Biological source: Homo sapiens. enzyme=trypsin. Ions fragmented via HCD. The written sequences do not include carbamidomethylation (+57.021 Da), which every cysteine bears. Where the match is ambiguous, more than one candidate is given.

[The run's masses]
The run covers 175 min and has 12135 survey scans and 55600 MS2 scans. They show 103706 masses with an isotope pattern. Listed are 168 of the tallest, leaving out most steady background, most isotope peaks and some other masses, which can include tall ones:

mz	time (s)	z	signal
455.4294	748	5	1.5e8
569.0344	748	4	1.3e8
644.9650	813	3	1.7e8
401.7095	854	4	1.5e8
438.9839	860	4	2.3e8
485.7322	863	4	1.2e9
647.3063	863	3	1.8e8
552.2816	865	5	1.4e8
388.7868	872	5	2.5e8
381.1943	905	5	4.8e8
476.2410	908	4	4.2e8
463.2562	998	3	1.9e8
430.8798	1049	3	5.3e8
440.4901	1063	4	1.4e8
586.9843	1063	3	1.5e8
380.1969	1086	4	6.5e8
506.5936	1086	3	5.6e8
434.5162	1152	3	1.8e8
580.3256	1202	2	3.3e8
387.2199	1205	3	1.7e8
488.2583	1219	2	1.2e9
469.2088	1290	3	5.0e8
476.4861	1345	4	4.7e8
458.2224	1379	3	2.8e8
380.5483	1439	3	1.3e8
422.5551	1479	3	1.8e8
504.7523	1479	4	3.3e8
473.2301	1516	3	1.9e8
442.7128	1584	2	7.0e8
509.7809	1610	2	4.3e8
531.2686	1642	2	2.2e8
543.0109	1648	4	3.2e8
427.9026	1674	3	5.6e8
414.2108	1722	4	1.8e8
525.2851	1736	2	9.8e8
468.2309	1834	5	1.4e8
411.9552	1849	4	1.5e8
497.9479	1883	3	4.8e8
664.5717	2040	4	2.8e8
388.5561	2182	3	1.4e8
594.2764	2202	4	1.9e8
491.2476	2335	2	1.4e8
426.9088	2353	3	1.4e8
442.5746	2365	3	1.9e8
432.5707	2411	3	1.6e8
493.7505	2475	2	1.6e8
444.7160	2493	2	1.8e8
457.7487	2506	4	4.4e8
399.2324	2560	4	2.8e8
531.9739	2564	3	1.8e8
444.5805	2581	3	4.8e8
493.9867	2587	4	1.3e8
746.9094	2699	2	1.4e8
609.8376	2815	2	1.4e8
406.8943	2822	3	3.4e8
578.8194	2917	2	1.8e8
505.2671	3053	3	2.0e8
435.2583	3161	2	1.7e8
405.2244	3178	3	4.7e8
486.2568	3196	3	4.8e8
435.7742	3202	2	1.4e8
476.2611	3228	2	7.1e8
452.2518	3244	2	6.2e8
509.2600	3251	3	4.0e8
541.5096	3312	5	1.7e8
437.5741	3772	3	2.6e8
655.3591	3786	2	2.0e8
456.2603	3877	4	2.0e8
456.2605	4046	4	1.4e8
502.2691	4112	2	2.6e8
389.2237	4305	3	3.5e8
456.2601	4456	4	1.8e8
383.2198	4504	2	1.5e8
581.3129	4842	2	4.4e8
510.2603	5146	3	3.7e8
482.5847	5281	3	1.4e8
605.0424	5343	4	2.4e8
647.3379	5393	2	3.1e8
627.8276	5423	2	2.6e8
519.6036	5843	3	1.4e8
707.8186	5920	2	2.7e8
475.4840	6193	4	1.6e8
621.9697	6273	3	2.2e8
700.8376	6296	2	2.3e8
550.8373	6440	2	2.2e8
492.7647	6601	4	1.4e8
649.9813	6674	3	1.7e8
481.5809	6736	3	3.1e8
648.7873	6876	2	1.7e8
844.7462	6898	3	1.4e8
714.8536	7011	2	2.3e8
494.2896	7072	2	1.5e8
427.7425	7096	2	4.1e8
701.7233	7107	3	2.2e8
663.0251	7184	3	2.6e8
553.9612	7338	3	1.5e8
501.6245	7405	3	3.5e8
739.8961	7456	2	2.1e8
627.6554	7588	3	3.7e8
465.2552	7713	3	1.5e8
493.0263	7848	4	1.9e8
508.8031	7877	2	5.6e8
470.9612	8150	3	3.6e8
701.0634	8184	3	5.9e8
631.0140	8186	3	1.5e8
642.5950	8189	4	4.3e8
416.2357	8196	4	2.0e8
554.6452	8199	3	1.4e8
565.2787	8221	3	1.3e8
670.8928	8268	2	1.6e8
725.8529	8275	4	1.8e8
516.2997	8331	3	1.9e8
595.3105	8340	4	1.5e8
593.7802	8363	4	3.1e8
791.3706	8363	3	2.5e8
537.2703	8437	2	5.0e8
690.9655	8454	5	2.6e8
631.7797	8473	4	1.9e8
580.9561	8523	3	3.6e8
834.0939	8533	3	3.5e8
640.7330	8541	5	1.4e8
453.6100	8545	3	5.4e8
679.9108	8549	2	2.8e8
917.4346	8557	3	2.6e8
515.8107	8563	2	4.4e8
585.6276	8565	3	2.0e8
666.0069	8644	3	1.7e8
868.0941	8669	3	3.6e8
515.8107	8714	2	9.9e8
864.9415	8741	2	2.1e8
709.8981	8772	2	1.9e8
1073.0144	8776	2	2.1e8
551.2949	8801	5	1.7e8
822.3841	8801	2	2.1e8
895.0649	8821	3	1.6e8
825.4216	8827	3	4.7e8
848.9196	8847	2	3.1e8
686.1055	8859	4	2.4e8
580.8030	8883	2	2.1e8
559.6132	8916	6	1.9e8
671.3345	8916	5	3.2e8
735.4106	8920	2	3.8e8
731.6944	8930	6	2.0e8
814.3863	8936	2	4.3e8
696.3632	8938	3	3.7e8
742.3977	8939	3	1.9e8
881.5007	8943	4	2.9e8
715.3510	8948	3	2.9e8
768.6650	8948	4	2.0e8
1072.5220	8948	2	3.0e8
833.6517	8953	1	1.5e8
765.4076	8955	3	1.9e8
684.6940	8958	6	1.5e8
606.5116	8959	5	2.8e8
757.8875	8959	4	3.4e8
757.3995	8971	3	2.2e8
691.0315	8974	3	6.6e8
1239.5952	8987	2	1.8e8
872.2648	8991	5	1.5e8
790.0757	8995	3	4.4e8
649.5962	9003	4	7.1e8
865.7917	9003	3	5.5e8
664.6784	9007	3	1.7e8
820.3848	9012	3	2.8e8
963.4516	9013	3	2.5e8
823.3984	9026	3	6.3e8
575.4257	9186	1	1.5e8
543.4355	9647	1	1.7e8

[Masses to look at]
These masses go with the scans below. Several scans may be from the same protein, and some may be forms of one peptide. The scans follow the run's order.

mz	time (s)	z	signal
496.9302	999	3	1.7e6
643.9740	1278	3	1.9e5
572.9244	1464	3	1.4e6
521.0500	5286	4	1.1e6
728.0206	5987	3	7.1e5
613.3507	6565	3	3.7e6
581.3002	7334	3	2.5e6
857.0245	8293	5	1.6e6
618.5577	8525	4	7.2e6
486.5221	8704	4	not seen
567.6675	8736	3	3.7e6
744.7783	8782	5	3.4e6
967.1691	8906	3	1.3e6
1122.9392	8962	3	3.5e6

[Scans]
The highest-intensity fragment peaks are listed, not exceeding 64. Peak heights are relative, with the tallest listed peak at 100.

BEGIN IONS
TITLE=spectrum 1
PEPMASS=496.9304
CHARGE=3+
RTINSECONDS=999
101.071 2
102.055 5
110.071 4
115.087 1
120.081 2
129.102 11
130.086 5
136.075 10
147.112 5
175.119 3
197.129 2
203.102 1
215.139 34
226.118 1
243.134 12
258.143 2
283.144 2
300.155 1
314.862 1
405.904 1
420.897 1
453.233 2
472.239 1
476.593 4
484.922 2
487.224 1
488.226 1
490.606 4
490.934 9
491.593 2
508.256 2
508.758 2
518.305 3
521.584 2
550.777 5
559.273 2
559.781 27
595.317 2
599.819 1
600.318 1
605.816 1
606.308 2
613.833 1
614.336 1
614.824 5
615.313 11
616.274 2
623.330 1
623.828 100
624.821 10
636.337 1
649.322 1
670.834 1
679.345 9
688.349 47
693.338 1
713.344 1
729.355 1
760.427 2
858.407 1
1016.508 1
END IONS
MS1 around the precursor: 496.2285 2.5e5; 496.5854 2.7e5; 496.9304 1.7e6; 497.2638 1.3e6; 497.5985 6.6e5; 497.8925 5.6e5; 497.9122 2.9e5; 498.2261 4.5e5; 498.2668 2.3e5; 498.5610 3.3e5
Putative peptide: ILEMQNELKQSR (0.45); alternatively IELMQNELKQSR (0.10)
The peaks leave doubt about the order of one residue pair.
From: Protein bicaudal D homolog 1 (BICD1, Q96G01), if the peptide is right
Fragment assignments for the first candidate: 175.119 -> y1 | 518.305 -> y4 | 760.427 -> y6 | 688.349 -> y11^2 | 615.313 -> b5 | 729.355 -> b6 | 858.407 -> b7 | 614.336 -> b10^2 | 679.345 -> y11-H2O^2 | 605.816 -> b10-NH3^2 | 649.322 -> b11-NH3^2 | 490.934 -> p-H2O^3 | 101.071 -> Q immonium | 102.055 -> E immonium

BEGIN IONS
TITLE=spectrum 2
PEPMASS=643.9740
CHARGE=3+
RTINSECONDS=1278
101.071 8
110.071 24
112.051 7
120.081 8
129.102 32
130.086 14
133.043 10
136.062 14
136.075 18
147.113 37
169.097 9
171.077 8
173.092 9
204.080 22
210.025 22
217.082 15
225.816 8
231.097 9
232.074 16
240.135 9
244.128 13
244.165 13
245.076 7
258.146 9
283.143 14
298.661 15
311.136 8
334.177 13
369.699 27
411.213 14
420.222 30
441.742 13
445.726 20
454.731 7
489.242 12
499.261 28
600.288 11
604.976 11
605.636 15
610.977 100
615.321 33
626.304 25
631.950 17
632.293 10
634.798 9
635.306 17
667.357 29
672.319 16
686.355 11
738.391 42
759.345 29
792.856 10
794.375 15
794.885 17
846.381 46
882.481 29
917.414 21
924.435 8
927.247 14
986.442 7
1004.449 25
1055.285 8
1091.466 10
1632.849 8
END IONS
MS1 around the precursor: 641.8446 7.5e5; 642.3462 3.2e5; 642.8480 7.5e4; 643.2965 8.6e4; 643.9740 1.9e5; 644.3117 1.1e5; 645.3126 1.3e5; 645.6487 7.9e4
Putative peptide: RSPSAPAATSSASSSTSSYK (0.99)
From: Leucine-rich repeat-containing protein 41 (LRRC41, Q15345)
Fragment assignments: 147.113 -> y1 | 672.319 -> y6 | 759.345 -> y7 | 846.381 -> y8 | 917.414 -> y9 | 1004.449 -> y10 | 1091.466 -> y11 | 632.293 -> y13^2 | 499.261 -> b5 | 298.661 -> b6^2 | 667.357 -> b7 | 334.177 -> b7^2 | 738.391 -> b8 | 369.699 -> b8^2 | 420.222 -> b9^2 | 129.102 -> y1-H2O | 130.086 -> y1-NH3 | 986.442 -> y10-H2O | 411.213 -> b9-H2O^2 | 454.731 -> b10-H2O^2 | 240.135 -> internal APA | 244.128 -> internal AAT | 136.075 -> Y immonium

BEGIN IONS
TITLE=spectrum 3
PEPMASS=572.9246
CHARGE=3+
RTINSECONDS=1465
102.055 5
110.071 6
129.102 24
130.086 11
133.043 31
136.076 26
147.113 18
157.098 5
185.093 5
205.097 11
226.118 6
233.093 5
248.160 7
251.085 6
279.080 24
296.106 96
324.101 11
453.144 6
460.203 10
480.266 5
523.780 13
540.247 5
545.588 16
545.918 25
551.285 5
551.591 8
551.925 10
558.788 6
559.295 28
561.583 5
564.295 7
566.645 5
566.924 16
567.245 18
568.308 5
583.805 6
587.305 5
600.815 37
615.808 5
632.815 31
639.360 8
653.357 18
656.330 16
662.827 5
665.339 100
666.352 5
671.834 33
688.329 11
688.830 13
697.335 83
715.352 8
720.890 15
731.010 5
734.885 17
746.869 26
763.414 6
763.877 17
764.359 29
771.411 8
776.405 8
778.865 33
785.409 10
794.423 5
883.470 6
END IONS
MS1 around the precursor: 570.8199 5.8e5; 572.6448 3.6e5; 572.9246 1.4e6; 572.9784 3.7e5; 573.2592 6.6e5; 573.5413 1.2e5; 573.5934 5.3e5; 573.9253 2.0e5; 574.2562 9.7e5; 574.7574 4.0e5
Putative peptide: CYEM(ox)ASHLRRSQY (0.99)
From: Profilin-1 (PFN1, P07737)
Fragment assignments: 480.266 -> y7^2 | 523.780 -> y8^2 | 559.295 -> y9^2 | 632.815 -> y10^2 | 697.335 -> y11^2 | 778.865 -> y12^2 | 324.101 -> b2 | 453.144 -> b3 | 600.815 -> y10-CH4SO^2 | 665.339 -> y11-CH4SO^2 | 688.329 -> y11-H2O^2 | 688.830 -> y11-NH3^2 | 746.869 -> y12-CH4SO^2 | 133.043 -> a1 | 296.106 -> a2 | 551.591 -> p-CH4SO^3 | 566.924 -> p-H2O^3 | 567.245 -> p-NH3^3 | 102.055 -> E immonium | 110.071 -> H immonium | 136.076 -> Y immonium | 551.925 -> p-CH4SO^3 iso1

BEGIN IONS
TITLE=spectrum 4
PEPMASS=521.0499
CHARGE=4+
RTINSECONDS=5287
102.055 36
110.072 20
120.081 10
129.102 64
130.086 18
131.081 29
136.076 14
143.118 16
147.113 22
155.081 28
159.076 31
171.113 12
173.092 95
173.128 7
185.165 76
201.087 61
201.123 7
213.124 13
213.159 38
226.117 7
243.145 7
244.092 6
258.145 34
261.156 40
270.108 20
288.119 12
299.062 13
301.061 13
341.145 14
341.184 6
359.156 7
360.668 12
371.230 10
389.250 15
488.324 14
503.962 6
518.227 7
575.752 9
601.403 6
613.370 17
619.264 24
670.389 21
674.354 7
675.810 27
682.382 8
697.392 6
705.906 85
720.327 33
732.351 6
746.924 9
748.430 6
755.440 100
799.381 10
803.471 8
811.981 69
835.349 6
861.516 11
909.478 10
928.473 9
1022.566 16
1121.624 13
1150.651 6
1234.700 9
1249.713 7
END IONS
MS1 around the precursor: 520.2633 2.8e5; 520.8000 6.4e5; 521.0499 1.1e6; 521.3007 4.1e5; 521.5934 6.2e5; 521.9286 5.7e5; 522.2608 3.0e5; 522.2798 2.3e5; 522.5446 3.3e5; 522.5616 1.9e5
Putative peptide: AESAVIVANPREEIIVKNK as its M+1 isotope (0.99)
From: Reticulon-4 (RTN4, Q9NQC3)
Fragment assignments: 147.113 -> y1 | 261.156 -> y2 | 131.081 -> y2^2 | 389.250 -> y3 | 601.403 -> y5 | 613.370 -> y10^2 | 705.906 -> y12^2 | 755.440 -> y13^2 | 503.962 -> y13^3 | 811.981 -> y14^2 | 861.516 -> y15^2 | 201.087 -> b2 | 288.119 -> b3 | 359.156 -> b4 | 129.102 -> y1-H2O | 130.086 -> y1-NH3 | 243.145 -> y2-H2O | 697.392 -> y12-NH3^2 | 746.924 -> y13-NH3^2 | 803.471 -> y14-NH3^2 | 270.108 -> b3-H2O | 341.145 -> b4-H2O | 173.092 -> a2 | 143.118 -> internal AV-CO | 159.076 -> internal SA | 171.113 -> internal AV | 185.165 -> internal VI-CO | 213.159 -> internal VI | 258.145 -> internal SAV | 371.230 -> internal SAVI | 102.055 -> E immonium

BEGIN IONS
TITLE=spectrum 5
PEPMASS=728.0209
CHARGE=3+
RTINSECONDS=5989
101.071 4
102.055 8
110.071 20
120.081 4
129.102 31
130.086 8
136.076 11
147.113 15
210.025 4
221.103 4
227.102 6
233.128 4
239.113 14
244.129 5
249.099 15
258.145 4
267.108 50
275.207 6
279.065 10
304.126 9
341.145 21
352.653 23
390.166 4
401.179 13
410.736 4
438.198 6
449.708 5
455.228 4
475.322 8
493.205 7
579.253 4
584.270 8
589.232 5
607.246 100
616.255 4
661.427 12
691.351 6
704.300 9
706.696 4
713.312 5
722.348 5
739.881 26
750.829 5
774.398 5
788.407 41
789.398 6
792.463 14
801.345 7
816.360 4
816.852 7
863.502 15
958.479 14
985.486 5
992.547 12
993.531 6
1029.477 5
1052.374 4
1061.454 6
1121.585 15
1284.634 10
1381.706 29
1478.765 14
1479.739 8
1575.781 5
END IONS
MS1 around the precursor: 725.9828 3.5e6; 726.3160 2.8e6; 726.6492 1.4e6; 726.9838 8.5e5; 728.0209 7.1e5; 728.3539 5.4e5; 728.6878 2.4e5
Putative peptide: HEPENPPPYEEAMSVSLKK (0.99)
From: Reticulon-4 (RTN4, Q9NQC3)
Fragment assignments: 147.113 -> y1 | 275.207 -> y2 | 475.322 -> y4 | 661.427 -> y6 | 792.463 -> y7 | 863.502 -> y8 | 992.547 -> y9 | 1121.585 -> y10 | 1284.634 -> y11 | 1381.706 -> y12 | 691.351 -> y12^2 | 1478.765 -> y13 | 739.881 -> y13^2 | 788.407 -> y14^2 | 958.479 -> y17^2 | 267.108 -> b2 | 493.205 -> b4 | 607.246 -> b5 | 304.126 -> b5^2 | 704.300 -> b6 | 352.653 -> b6^2 | 801.345 -> b7 | 401.179 -> b7^2 | 449.708 -> b8^2 | 1061.454 -> b9 | 129.102 -> y1-H2O | 130.086 -> y1-NH3 | 249.099 -> b2-H2O | 589.232 -> b5-H2O | 239.113 -> a2 | 579.253 -> a5 | 722.348 -> p-NH3^3 | 227.102 -> internal EP | 341.145 -> internal PEN | 390.166 -> internal PYE | 438.198 -> internal PENP | 455.228 -> internal PPPY | 584.270 -> internal PPPYE | 713.312 -> internal PPPYEE | 102.055 -> E immonium | 110.071 -> H immonium | 136.076 -> Y immonium

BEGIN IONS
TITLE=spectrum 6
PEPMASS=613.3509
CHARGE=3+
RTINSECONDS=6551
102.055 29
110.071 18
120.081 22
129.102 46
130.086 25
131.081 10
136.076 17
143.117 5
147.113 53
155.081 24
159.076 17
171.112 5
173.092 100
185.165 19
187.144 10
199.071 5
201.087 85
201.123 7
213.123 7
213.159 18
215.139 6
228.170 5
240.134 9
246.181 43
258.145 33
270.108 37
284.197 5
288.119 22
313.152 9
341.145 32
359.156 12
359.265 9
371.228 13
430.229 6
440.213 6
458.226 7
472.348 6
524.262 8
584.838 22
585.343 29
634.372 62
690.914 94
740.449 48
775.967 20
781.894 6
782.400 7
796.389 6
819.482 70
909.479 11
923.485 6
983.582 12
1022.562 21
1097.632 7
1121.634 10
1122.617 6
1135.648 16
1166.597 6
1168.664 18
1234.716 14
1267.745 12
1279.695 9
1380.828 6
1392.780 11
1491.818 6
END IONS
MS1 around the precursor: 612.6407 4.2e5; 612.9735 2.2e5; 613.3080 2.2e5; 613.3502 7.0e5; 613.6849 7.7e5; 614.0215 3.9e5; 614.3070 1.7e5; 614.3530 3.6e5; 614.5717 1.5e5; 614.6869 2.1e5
Putative peptide: AESAVIVANPREEIIVK (0.99)
From: Reticulon-4 (RTN4, Q9NQC3)
Fragment assignments: 147.113 -> y1 | 246.181 -> y2 | 359.265 -> y3 | 472.348 -> y4 | 983.582 -> y8 | 1097.632 -> y9 | 1168.664 -> y10 | 584.838 -> y10^2 | 1267.745 -> y11 | 634.372 -> y11^2 | 1380.828 -> y12 | 690.914 -> y12^2 | 740.449 -> y13^2 | 775.967 -> y14^2 | 819.482 -> y15^2 | 201.087 -> b2 | 288.119 -> b3 | 359.156 -> b4 | 458.226 -> b5 | 129.102 -> y1-H2O | 130.086 -> y1-NH3 | 228.170 -> y2-H2O | 270.108 -> b3-H2O | 341.145 -> b4-H2O | 440.213 -> b5-H2O | 173.092 -> a2 | 430.229 -> a5 | 131.081 -> internal SA-CO | 143.117 -> internal AV-CO | 159.076 -> internal SA | 171.112 -> internal AV | 185.165 -> internal VI-CO | 213.159 -> internal VI | 240.134 -> internal SAV-H2O | 258.145 -> internal SAV | 284.197 -> internal AVI | 371.228 -> internal SAVI | 102.055 -> E immonium | 585.343 -> y10^2 iso1

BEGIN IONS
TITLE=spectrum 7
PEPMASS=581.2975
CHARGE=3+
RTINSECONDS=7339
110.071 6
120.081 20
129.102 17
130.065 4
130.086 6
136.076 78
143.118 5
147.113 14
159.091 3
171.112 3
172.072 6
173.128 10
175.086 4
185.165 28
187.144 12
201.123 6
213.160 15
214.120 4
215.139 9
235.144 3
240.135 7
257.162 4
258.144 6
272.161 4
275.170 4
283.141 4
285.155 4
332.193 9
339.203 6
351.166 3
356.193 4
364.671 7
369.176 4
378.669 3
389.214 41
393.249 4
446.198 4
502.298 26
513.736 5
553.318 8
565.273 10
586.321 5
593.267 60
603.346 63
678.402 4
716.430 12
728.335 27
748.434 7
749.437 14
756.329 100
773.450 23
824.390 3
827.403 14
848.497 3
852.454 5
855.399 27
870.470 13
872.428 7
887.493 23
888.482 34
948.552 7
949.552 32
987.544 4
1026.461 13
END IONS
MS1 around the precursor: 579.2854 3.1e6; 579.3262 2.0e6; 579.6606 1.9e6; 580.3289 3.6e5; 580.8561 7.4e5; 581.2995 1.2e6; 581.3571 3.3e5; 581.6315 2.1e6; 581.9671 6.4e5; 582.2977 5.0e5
Putative peptide: DRSSFYVNGLTLGGQK (0.99)
From: Profilin-1 (PFN1, P07737)
Fragment assignments: 147.113 -> y1 | 275.170 -> y2 | 332.193 -> y3 | 389.214 -> y4 | 502.298 -> y5 | 603.346 -> y6 | 716.430 -> y7 | 773.450 -> y8 | 887.493 -> y9 | 446.198 -> b4 | 593.267 -> b5 | 756.329 -> b6 | 378.669 -> b6^2 | 855.399 -> b7 | 1026.461 -> b9 | 513.736 -> b9^2 | 129.102 -> y1-H2O | 130.086 -> y1-NH3 | 257.162 -> y2-H2O | 258.144 -> y2-NH3 | 586.321 -> y6-NH3 | 870.470 -> y9-NH3 | 565.273 -> a5 | 728.335 -> a6 | 827.403 -> a7 | 143.118 -> internal GL-CO | 171.112 -> internal GL | 172.072 -> internal NG | 187.144 -> internal LT-CO | 214.120 -> internal VN | 215.139 -> internal LT | 272.161 -> internal GLT | 285.155 -> internal NGL | 356.193 -> internal LGGQ | 120.081 -> F immonium | 136.076 -> Y immonium

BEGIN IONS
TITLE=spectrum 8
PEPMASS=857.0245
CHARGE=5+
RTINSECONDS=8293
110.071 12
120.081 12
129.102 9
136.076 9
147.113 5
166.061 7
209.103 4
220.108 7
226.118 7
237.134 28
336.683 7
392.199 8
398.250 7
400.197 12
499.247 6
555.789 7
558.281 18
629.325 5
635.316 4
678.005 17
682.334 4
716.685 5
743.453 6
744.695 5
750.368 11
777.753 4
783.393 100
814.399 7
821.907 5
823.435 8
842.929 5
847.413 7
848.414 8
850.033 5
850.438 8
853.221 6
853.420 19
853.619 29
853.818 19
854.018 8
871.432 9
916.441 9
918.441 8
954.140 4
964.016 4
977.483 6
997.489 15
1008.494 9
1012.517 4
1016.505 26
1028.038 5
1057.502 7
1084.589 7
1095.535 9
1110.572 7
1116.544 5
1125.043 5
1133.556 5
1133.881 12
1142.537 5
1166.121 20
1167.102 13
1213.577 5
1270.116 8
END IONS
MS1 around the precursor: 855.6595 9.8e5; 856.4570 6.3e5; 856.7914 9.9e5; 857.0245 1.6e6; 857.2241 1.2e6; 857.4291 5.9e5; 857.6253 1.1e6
Putative peptide: RLQCPQVDLFYLHAPDHGTPVEETLHACQRLHQEGK as its M+1 isotope (0.90)
From: Aflatoxin B1 aldehyde reductase member 2 (AKR7A2, O43488)
Fragment assignments: 147.113 -> y1 | 682.334 -> y11^2 | 918.441 -> y15^2 | 1016.505 -> y17^2 | 678.005 -> y17^3 | 1095.535 -> y19^2 | 1270.116 -> y22^2 | 916.441 -> y24^3 | 954.140 -> y25^3 | 1008.494 -> y26^3 | 1057.502 -> y27^3 | 1133.556 -> y29^3 | 398.250 -> b3 | 558.281 -> b4 | 783.393 -> b6 | 392.199 -> b6^2 | 997.489 -> b8 | 499.247 -> b8^2 | 1110.572 -> b9 | 555.789 -> b9^2 | 629.325 -> b10^2 | 977.483 -> b16^2 | 716.685 -> b18^3 | 1125.043 -> b19^2 | 750.368 -> b19^3 | 129.102 -> y1-H2O | 1116.544 -> b19-NH3^2 | 853.221 -> p-H2O^5 | 853.420 -> p-NH3^5 | 209.103 -> internal HA | 226.118 -> internal PQ | 110.071 -> H immonium | 120.081 -> F immonium | 136.076 -> Y immonium | 853.619 -> p-NH3^5 iso1 | 853.818 -> p-NH3^5 iso2 | 854.018 -> p-NH3^5 iso3 | 1133.881 -> y29^3 iso1

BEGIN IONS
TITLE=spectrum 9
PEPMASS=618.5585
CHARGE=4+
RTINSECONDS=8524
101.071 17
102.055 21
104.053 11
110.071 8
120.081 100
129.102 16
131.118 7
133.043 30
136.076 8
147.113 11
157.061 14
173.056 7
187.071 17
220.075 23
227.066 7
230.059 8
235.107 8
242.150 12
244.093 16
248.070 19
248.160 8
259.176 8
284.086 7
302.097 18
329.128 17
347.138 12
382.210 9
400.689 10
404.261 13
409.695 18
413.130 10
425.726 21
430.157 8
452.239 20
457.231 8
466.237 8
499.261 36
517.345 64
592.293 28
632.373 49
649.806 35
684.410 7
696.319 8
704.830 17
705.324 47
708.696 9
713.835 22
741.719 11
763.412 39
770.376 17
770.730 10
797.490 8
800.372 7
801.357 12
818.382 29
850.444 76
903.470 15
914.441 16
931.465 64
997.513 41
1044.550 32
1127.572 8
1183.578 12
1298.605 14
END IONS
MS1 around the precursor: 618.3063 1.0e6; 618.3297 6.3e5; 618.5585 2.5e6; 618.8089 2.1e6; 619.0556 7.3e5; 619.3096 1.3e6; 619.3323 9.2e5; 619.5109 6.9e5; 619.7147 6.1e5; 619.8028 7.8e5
Putative peptide: CSVIRDSLLQDGEFSMDLRTK as its M+1 isotope (0.99)
From: Profilin-1 (PFN1, P07737)
Fragment assignments: 147.113 -> y1 | 248.160 -> y2 | 404.261 -> y3 | 517.345 -> y4 | 259.176 -> y4^2 | 632.373 -> y5 | 763.412 -> y6 | 382.210 -> y6^2 | 850.444 -> y7 | 425.726 -> y7^2 | 997.513 -> y8 | 499.261 -> y8^2 | 1183.578 -> y10 | 592.293 -> y10^2 | 1298.605 -> y11 | 649.806 -> y11^2 | 713.835 -> y12^2 | 770.376 -> y13^2 | 708.696 -> y18^3 | 741.719 -> y19^3 | 770.730 -> y20^3 | 248.070 -> b2 | 347.138 -> b3 | 818.382 -> b7 | 409.695 -> b7^2 | 931.465 -> b8 | 466.237 -> b8^2 | 1044.550 -> b9 | 129.102 -> y1-H2O | 704.830 -> y12-H2O^2 | 705.324 -> y12-NH3^2 | 230.059 -> b2-H2O | 329.128 -> b3-H2O | 800.372 -> b7-H2O | 801.357 -> b7-NH3 | 400.689 -> b7-H2O^2 | 914.441 -> b8-NH3 | 457.231 -> b8-H2O^2 | 133.043 -> a1 | 220.075 -> a2 | 903.470 -> a8 | 173.056 -> internal DG | 187.071 -> internal GE | 235.107 -> internal FS | 242.150 -> internal LQ | 244.093 -> internal QD | 284.086 -> internal DGE-H2O | 302.097 -> internal DGE | 430.157 -> internal QDGE | 101.071 -> Q immonium | 102.055 -> E immonium | 104.053 -> M immonium | 120.081 -> F immonium

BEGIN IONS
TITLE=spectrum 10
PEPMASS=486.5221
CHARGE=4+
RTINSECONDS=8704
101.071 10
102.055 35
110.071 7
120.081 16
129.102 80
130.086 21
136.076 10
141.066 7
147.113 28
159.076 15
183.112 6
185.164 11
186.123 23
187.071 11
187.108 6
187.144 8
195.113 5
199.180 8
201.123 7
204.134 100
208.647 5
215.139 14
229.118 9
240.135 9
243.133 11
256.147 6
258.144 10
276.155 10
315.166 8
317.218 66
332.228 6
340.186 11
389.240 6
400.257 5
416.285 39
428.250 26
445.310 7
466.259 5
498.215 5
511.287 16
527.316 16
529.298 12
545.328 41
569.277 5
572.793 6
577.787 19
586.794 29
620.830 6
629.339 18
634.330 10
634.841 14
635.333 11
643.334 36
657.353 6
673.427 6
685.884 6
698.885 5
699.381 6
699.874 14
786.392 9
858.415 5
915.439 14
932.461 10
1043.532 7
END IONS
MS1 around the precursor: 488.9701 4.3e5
Putative peptide: KGELTQEEKELLEVIGK (0.99)
From: Ankyrin repeat and MYND domain-containing protein 2 (ANKMY2, Q8IV38)
Fragment assignments: 147.113 -> y1 | 204.134 -> y2 | 317.218 -> y3 | 416.285 -> y4 | 208.647 -> y4^2 | 545.328 -> y5 | 186.123 -> b2 | 315.166 -> b3 | 428.250 -> b4 | 529.298 -> b5 | 657.353 -> b6 | 786.392 -> b7 | 915.439 -> b8 | 1043.532 -> b9 | 586.794 -> b10^2 | 643.334 -> b11^2 | 699.874 -> b12^2 | 129.102 -> y1-H2O | 130.086 -> y1-NH3 | 187.108 -> y2-NH3 | 527.316 -> y5-H2O | 698.885 -> y12-H2O^2 | 699.381 -> y12-NH3^2 | 511.287 -> b5-H2O | 256.147 -> b5-H2O^2 | 577.787 -> b10-H2O^2 | 634.330 -> b11-H2O^2 | 400.257 -> a4 | 159.076 -> internal GE-CO | 187.071 -> internal GE | 187.144 -> internal LT-CO | 201.123 -> internal EV-CO | 215.139 -> internal LT | 229.118 -> internal EV | 240.135 -> internal EK-H2O | 243.133 -> internal EL | 258.144 -> internal EK | 101.071 -> Q immonium | 102.055 -> E immonium

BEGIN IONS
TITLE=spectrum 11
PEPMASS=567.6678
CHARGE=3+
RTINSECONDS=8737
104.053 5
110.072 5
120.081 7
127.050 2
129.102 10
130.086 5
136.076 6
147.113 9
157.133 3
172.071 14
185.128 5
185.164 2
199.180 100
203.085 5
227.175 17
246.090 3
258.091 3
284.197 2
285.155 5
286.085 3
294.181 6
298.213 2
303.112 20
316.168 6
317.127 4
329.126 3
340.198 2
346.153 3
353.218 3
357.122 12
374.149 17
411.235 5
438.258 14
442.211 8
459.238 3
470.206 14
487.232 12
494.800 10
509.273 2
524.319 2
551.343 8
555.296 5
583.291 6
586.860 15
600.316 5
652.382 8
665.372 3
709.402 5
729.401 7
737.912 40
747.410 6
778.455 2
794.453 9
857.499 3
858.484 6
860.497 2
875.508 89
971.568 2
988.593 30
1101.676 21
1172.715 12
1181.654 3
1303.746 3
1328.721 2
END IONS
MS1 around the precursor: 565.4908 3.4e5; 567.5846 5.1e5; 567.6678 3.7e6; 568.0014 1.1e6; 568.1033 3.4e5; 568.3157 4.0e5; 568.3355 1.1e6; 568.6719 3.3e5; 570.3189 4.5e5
Putative peptide: LIGNMALLPIRSQFK (0.99)
From: Actin-related protein 2/3 complex subunit 3 (ARPC3, O15145)
Fragment assignments: 147.113 -> y1 | 294.181 -> y2 | 509.273 -> y4 | 665.372 -> y5 | 778.455 -> y6 | 875.508 -> y7 | 438.258 -> y7^2 | 988.593 -> y8 | 494.800 -> y8^2 | 1101.676 -> y9 | 551.343 -> y9^2 | 1172.715 -> y10 | 586.860 -> y10^2 | 1303.746 -> y11 | 652.382 -> y11^2 | 709.402 -> y12^2 | 737.912 -> y13^2 | 794.453 -> y14^2 | 227.175 -> b2 | 284.197 -> b3 | 600.316 -> b6 | 129.102 -> y1-H2O | 130.086 -> y1-NH3 | 857.499 -> y7-H2O | 858.484 -> y7-NH3 | 971.568 -> y8-NH3 | 729.401 -> y13-NH3^2 | 583.291 -> b6-NH3 | 199.180 -> a2 | 157.133 -> internal AL-CO | 172.071 -> internal GN | 185.128 -> internal AL | 203.085 -> internal MA | 246.090 -> internal NM | 285.155 -> internal IGN | 298.213 -> internal ALL | 303.112 -> internal GNM | 316.168 -> internal MAL | 317.127 -> internal NMA | 374.149 -> internal GNMA | 104.053 -> M immonium | 120.081 -> F immonium

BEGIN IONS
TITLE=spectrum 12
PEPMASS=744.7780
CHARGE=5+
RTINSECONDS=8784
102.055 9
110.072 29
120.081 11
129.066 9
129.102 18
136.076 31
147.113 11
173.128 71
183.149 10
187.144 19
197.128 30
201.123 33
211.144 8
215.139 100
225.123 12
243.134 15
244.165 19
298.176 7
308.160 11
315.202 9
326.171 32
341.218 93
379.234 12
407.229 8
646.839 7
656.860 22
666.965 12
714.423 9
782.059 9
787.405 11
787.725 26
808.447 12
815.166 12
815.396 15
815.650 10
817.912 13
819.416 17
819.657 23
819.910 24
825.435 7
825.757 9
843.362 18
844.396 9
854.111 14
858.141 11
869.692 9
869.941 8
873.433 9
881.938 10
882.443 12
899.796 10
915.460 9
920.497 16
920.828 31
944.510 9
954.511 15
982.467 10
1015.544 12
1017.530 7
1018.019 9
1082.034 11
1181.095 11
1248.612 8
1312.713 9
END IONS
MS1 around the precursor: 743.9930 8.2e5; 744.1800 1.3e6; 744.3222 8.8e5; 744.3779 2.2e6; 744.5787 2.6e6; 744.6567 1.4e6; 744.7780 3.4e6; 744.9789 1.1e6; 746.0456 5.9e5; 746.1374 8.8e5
Putative peptide: EITVEDSFVHPANEMRIGELHPSLAETPLYPPK as its M+3 isotope (0.90)
From: Leucine-rich repeat-containing protein 7 (LRRC7, Q96NW7)
Fragment assignments: 147.113 -> y1 | 244.165 -> y2 | 341.218 -> y3 | 714.423 -> y6 | 944.510 -> y8 | 1015.544 -> y9 | 1312.713 -> y12 | 656.860 -> y12^2 | 854.111 -> y23^3 | 899.796 -> y24^3 | 243.134 -> b2 | 129.102 -> y1-H2O | 225.123 -> b2-H2O | 326.171 -> b3-H2O | 102.055 -> a1 | 215.139 -> a2 | 173.128 -> internal TV-CO | 183.149 -> internal PL-CO | 201.123 -> internal TV | 211.144 -> internal PL | 298.176 -> internal PSL | 110.072 -> H immonium | 120.081 -> F immonium | 136.076 -> Y immonium

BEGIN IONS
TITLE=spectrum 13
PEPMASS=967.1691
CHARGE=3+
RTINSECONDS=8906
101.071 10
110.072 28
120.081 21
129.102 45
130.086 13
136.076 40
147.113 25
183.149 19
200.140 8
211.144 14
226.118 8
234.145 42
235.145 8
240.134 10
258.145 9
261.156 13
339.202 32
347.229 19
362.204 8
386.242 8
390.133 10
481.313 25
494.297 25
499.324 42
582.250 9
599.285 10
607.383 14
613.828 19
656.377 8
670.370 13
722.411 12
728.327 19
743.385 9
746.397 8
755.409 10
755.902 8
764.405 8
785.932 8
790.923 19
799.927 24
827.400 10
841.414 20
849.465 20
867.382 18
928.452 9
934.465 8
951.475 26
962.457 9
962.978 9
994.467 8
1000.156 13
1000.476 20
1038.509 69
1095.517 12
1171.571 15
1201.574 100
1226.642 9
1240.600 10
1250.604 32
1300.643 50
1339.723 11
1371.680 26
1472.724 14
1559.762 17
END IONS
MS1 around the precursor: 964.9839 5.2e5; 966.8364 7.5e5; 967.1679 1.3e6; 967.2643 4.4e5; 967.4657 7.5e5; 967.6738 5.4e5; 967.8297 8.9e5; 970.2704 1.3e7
Putative peptide: KEKIPLQMEELSTAVYSNDDLFISK as its M+1 isotope (0.99)
From: Reticulon-4 (RTN4, Q9NQC3)
Fragment assignments: 147.113 -> y1 | 234.145 -> y2 | 347.229 -> y3 | 494.297 -> y4 | 607.383 -> y5 | 722.411 -> y6 | 951.475 -> y8 | 1038.509 -> y9 | 1201.574 -> y10 | 1300.643 -> y11 | 1371.680 -> y12 | 1472.724 -> y13 | 1559.762 -> y14 | 1095.517 -> y19^2 | 258.145 -> b2 | 386.242 -> b3 | 499.324 -> b4 | 1226.642 -> b10 | 613.828 -> b10^2 | 1339.723 -> b11 | 670.370 -> b11^2 | 764.405 -> b13^2 | 799.927 -> b14^2 | 849.465 -> b15^2 | 129.102 -> y1-H2O | 130.086 -> y1-NH3 | 240.134 -> b2-H2O | 481.313 -> b4-H2O | 755.409 -> b13-H2O^2 | 755.902 -> b13-NH3^2 | 790.923 -> b14-H2O^2 | 183.149 -> internal IP-CO | 211.144 -> internal IP | 339.202 -> internal PLQ | 390.133 -> internal MEE | 599.285 -> internal PLQME | 728.327 -> internal PLQMEE | 101.071 -> Q immonium | 120.081 -> F immonium | 136.076 -> Y immonium

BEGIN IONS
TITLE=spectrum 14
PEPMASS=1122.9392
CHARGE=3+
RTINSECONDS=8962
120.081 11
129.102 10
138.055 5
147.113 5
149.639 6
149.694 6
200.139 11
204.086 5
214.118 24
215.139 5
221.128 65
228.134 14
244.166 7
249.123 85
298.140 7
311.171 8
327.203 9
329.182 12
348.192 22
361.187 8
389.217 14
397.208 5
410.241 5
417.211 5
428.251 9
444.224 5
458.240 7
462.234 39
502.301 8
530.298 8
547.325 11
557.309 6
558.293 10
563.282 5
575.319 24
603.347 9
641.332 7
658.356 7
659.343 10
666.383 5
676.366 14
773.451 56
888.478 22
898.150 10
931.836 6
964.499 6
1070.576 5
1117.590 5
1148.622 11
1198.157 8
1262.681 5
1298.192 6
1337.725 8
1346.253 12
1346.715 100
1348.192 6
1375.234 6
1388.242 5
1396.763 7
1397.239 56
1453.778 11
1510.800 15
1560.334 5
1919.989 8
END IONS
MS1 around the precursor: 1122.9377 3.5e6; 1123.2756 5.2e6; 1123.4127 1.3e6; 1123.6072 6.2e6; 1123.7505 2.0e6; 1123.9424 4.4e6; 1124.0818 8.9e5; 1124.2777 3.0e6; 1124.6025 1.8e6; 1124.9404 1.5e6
Against scan 7, the neutral mass is about 1624.93 Da heavier. The peaks in common include that scan's y1, y4, y5, y6 and y8.
Putative peptide: TFVNITPAEVGVLVGKDRSSFYVNGLTLGGQK (0.90)
From: Profilin-1 (PFN1, P07737)
Fragment assignments: 147.113 -> y1 | 389.217 -> y4 | 502.301 -> y5 | 603.347 -> y6 | 773.451 -> y8 | 1396.763 -> y27^2 | 249.123 -> b2 | 348.192 -> b3 | 462.234 -> b4 | 575.319 -> b5 | 676.366 -> b6 | 129.102 -> y1-H2O | 1337.725 -> y26-NH3^2 | 1388.242 -> y27-NH3^2 | 444.224 -> b4-H2O | 557.309 -> b5-H2O | 558.293 -> b5-NH3 | 658.356 -> b6-H2O | 659.343 -> b6-NH3 | 221.128 -> a2 | 547.325 -> a5 | 200.139 -> internal NI-CO | 214.118 -> internal VN | 215.139 -> internal IT | 228.134 -> internal NI | 298.140 -> internal PAE | 311.171 -> internal NIT-H2O | 327.203 -> internal VNI | 329.182 -> internal NIT | 361.187 -> internal FVN | 397.208 -> internal PAEV | 428.251 -> internal VNIT | 120.081 -> F immonium

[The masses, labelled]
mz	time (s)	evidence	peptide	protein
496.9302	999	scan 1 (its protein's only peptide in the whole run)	ILEMQNELKQSR (only a guess)	BICD1, if the peptide is right (rests on one peptide)
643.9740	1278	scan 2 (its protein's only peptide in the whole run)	RSPSAPAATSSASSSTSSYK	LRRC41 (rests on one peptide)
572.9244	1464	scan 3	CYEM(ox)ASHLRRSQY	PFN1
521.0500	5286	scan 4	AESAVIVANPREEIIVKNK as its M+1 isotope	RTN4
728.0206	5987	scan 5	HEPENPPPYEEAMSVSLKK	RTN4
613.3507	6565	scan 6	AESAVIVANPREEIIVK	RTN4
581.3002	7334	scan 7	DRSSFYVNGLTLGGQK	PFN1
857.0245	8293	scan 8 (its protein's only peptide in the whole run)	RLQCPQVDLFYLHAPDHGTPVEETLHACQRLHQEGK as its M+1 isotope	AKR7A2 (rests on one peptide)
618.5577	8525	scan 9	CSVIRDSLLQDGEFSMDLRTK as its M+1 isotope	PFN1
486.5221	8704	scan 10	KGELTQEEKELLEVIGK	ANKMY2
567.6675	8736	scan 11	LIGNMALLPIRSQFK	ARPC3
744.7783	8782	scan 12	EITVEDSFVHPANEMRIGELHPSLAETPLYPPK as its M+3 isotope	LRRC7
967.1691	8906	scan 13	KEKIPLQMEELSTAVYSNDDLFISK as its M+1 isotope	RTN4
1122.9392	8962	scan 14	TFVNITPAEVGVLVGKDRSSFYVNGLTLGGQK	PFN1

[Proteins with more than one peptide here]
- Scans 3, 7, 9 and 14: 4 peptides of Profilin-1 (PFN1, P07737). These scans cover residues 39-91 and 128-140 of its 140 residues.
- Scans 4, 5, 6 and 13: 4 peptides of Reticulon-4 (RTN4, Q9NQC3). These scans cover residues 310-328, 651-669 and 825-849 of its 1192 residues.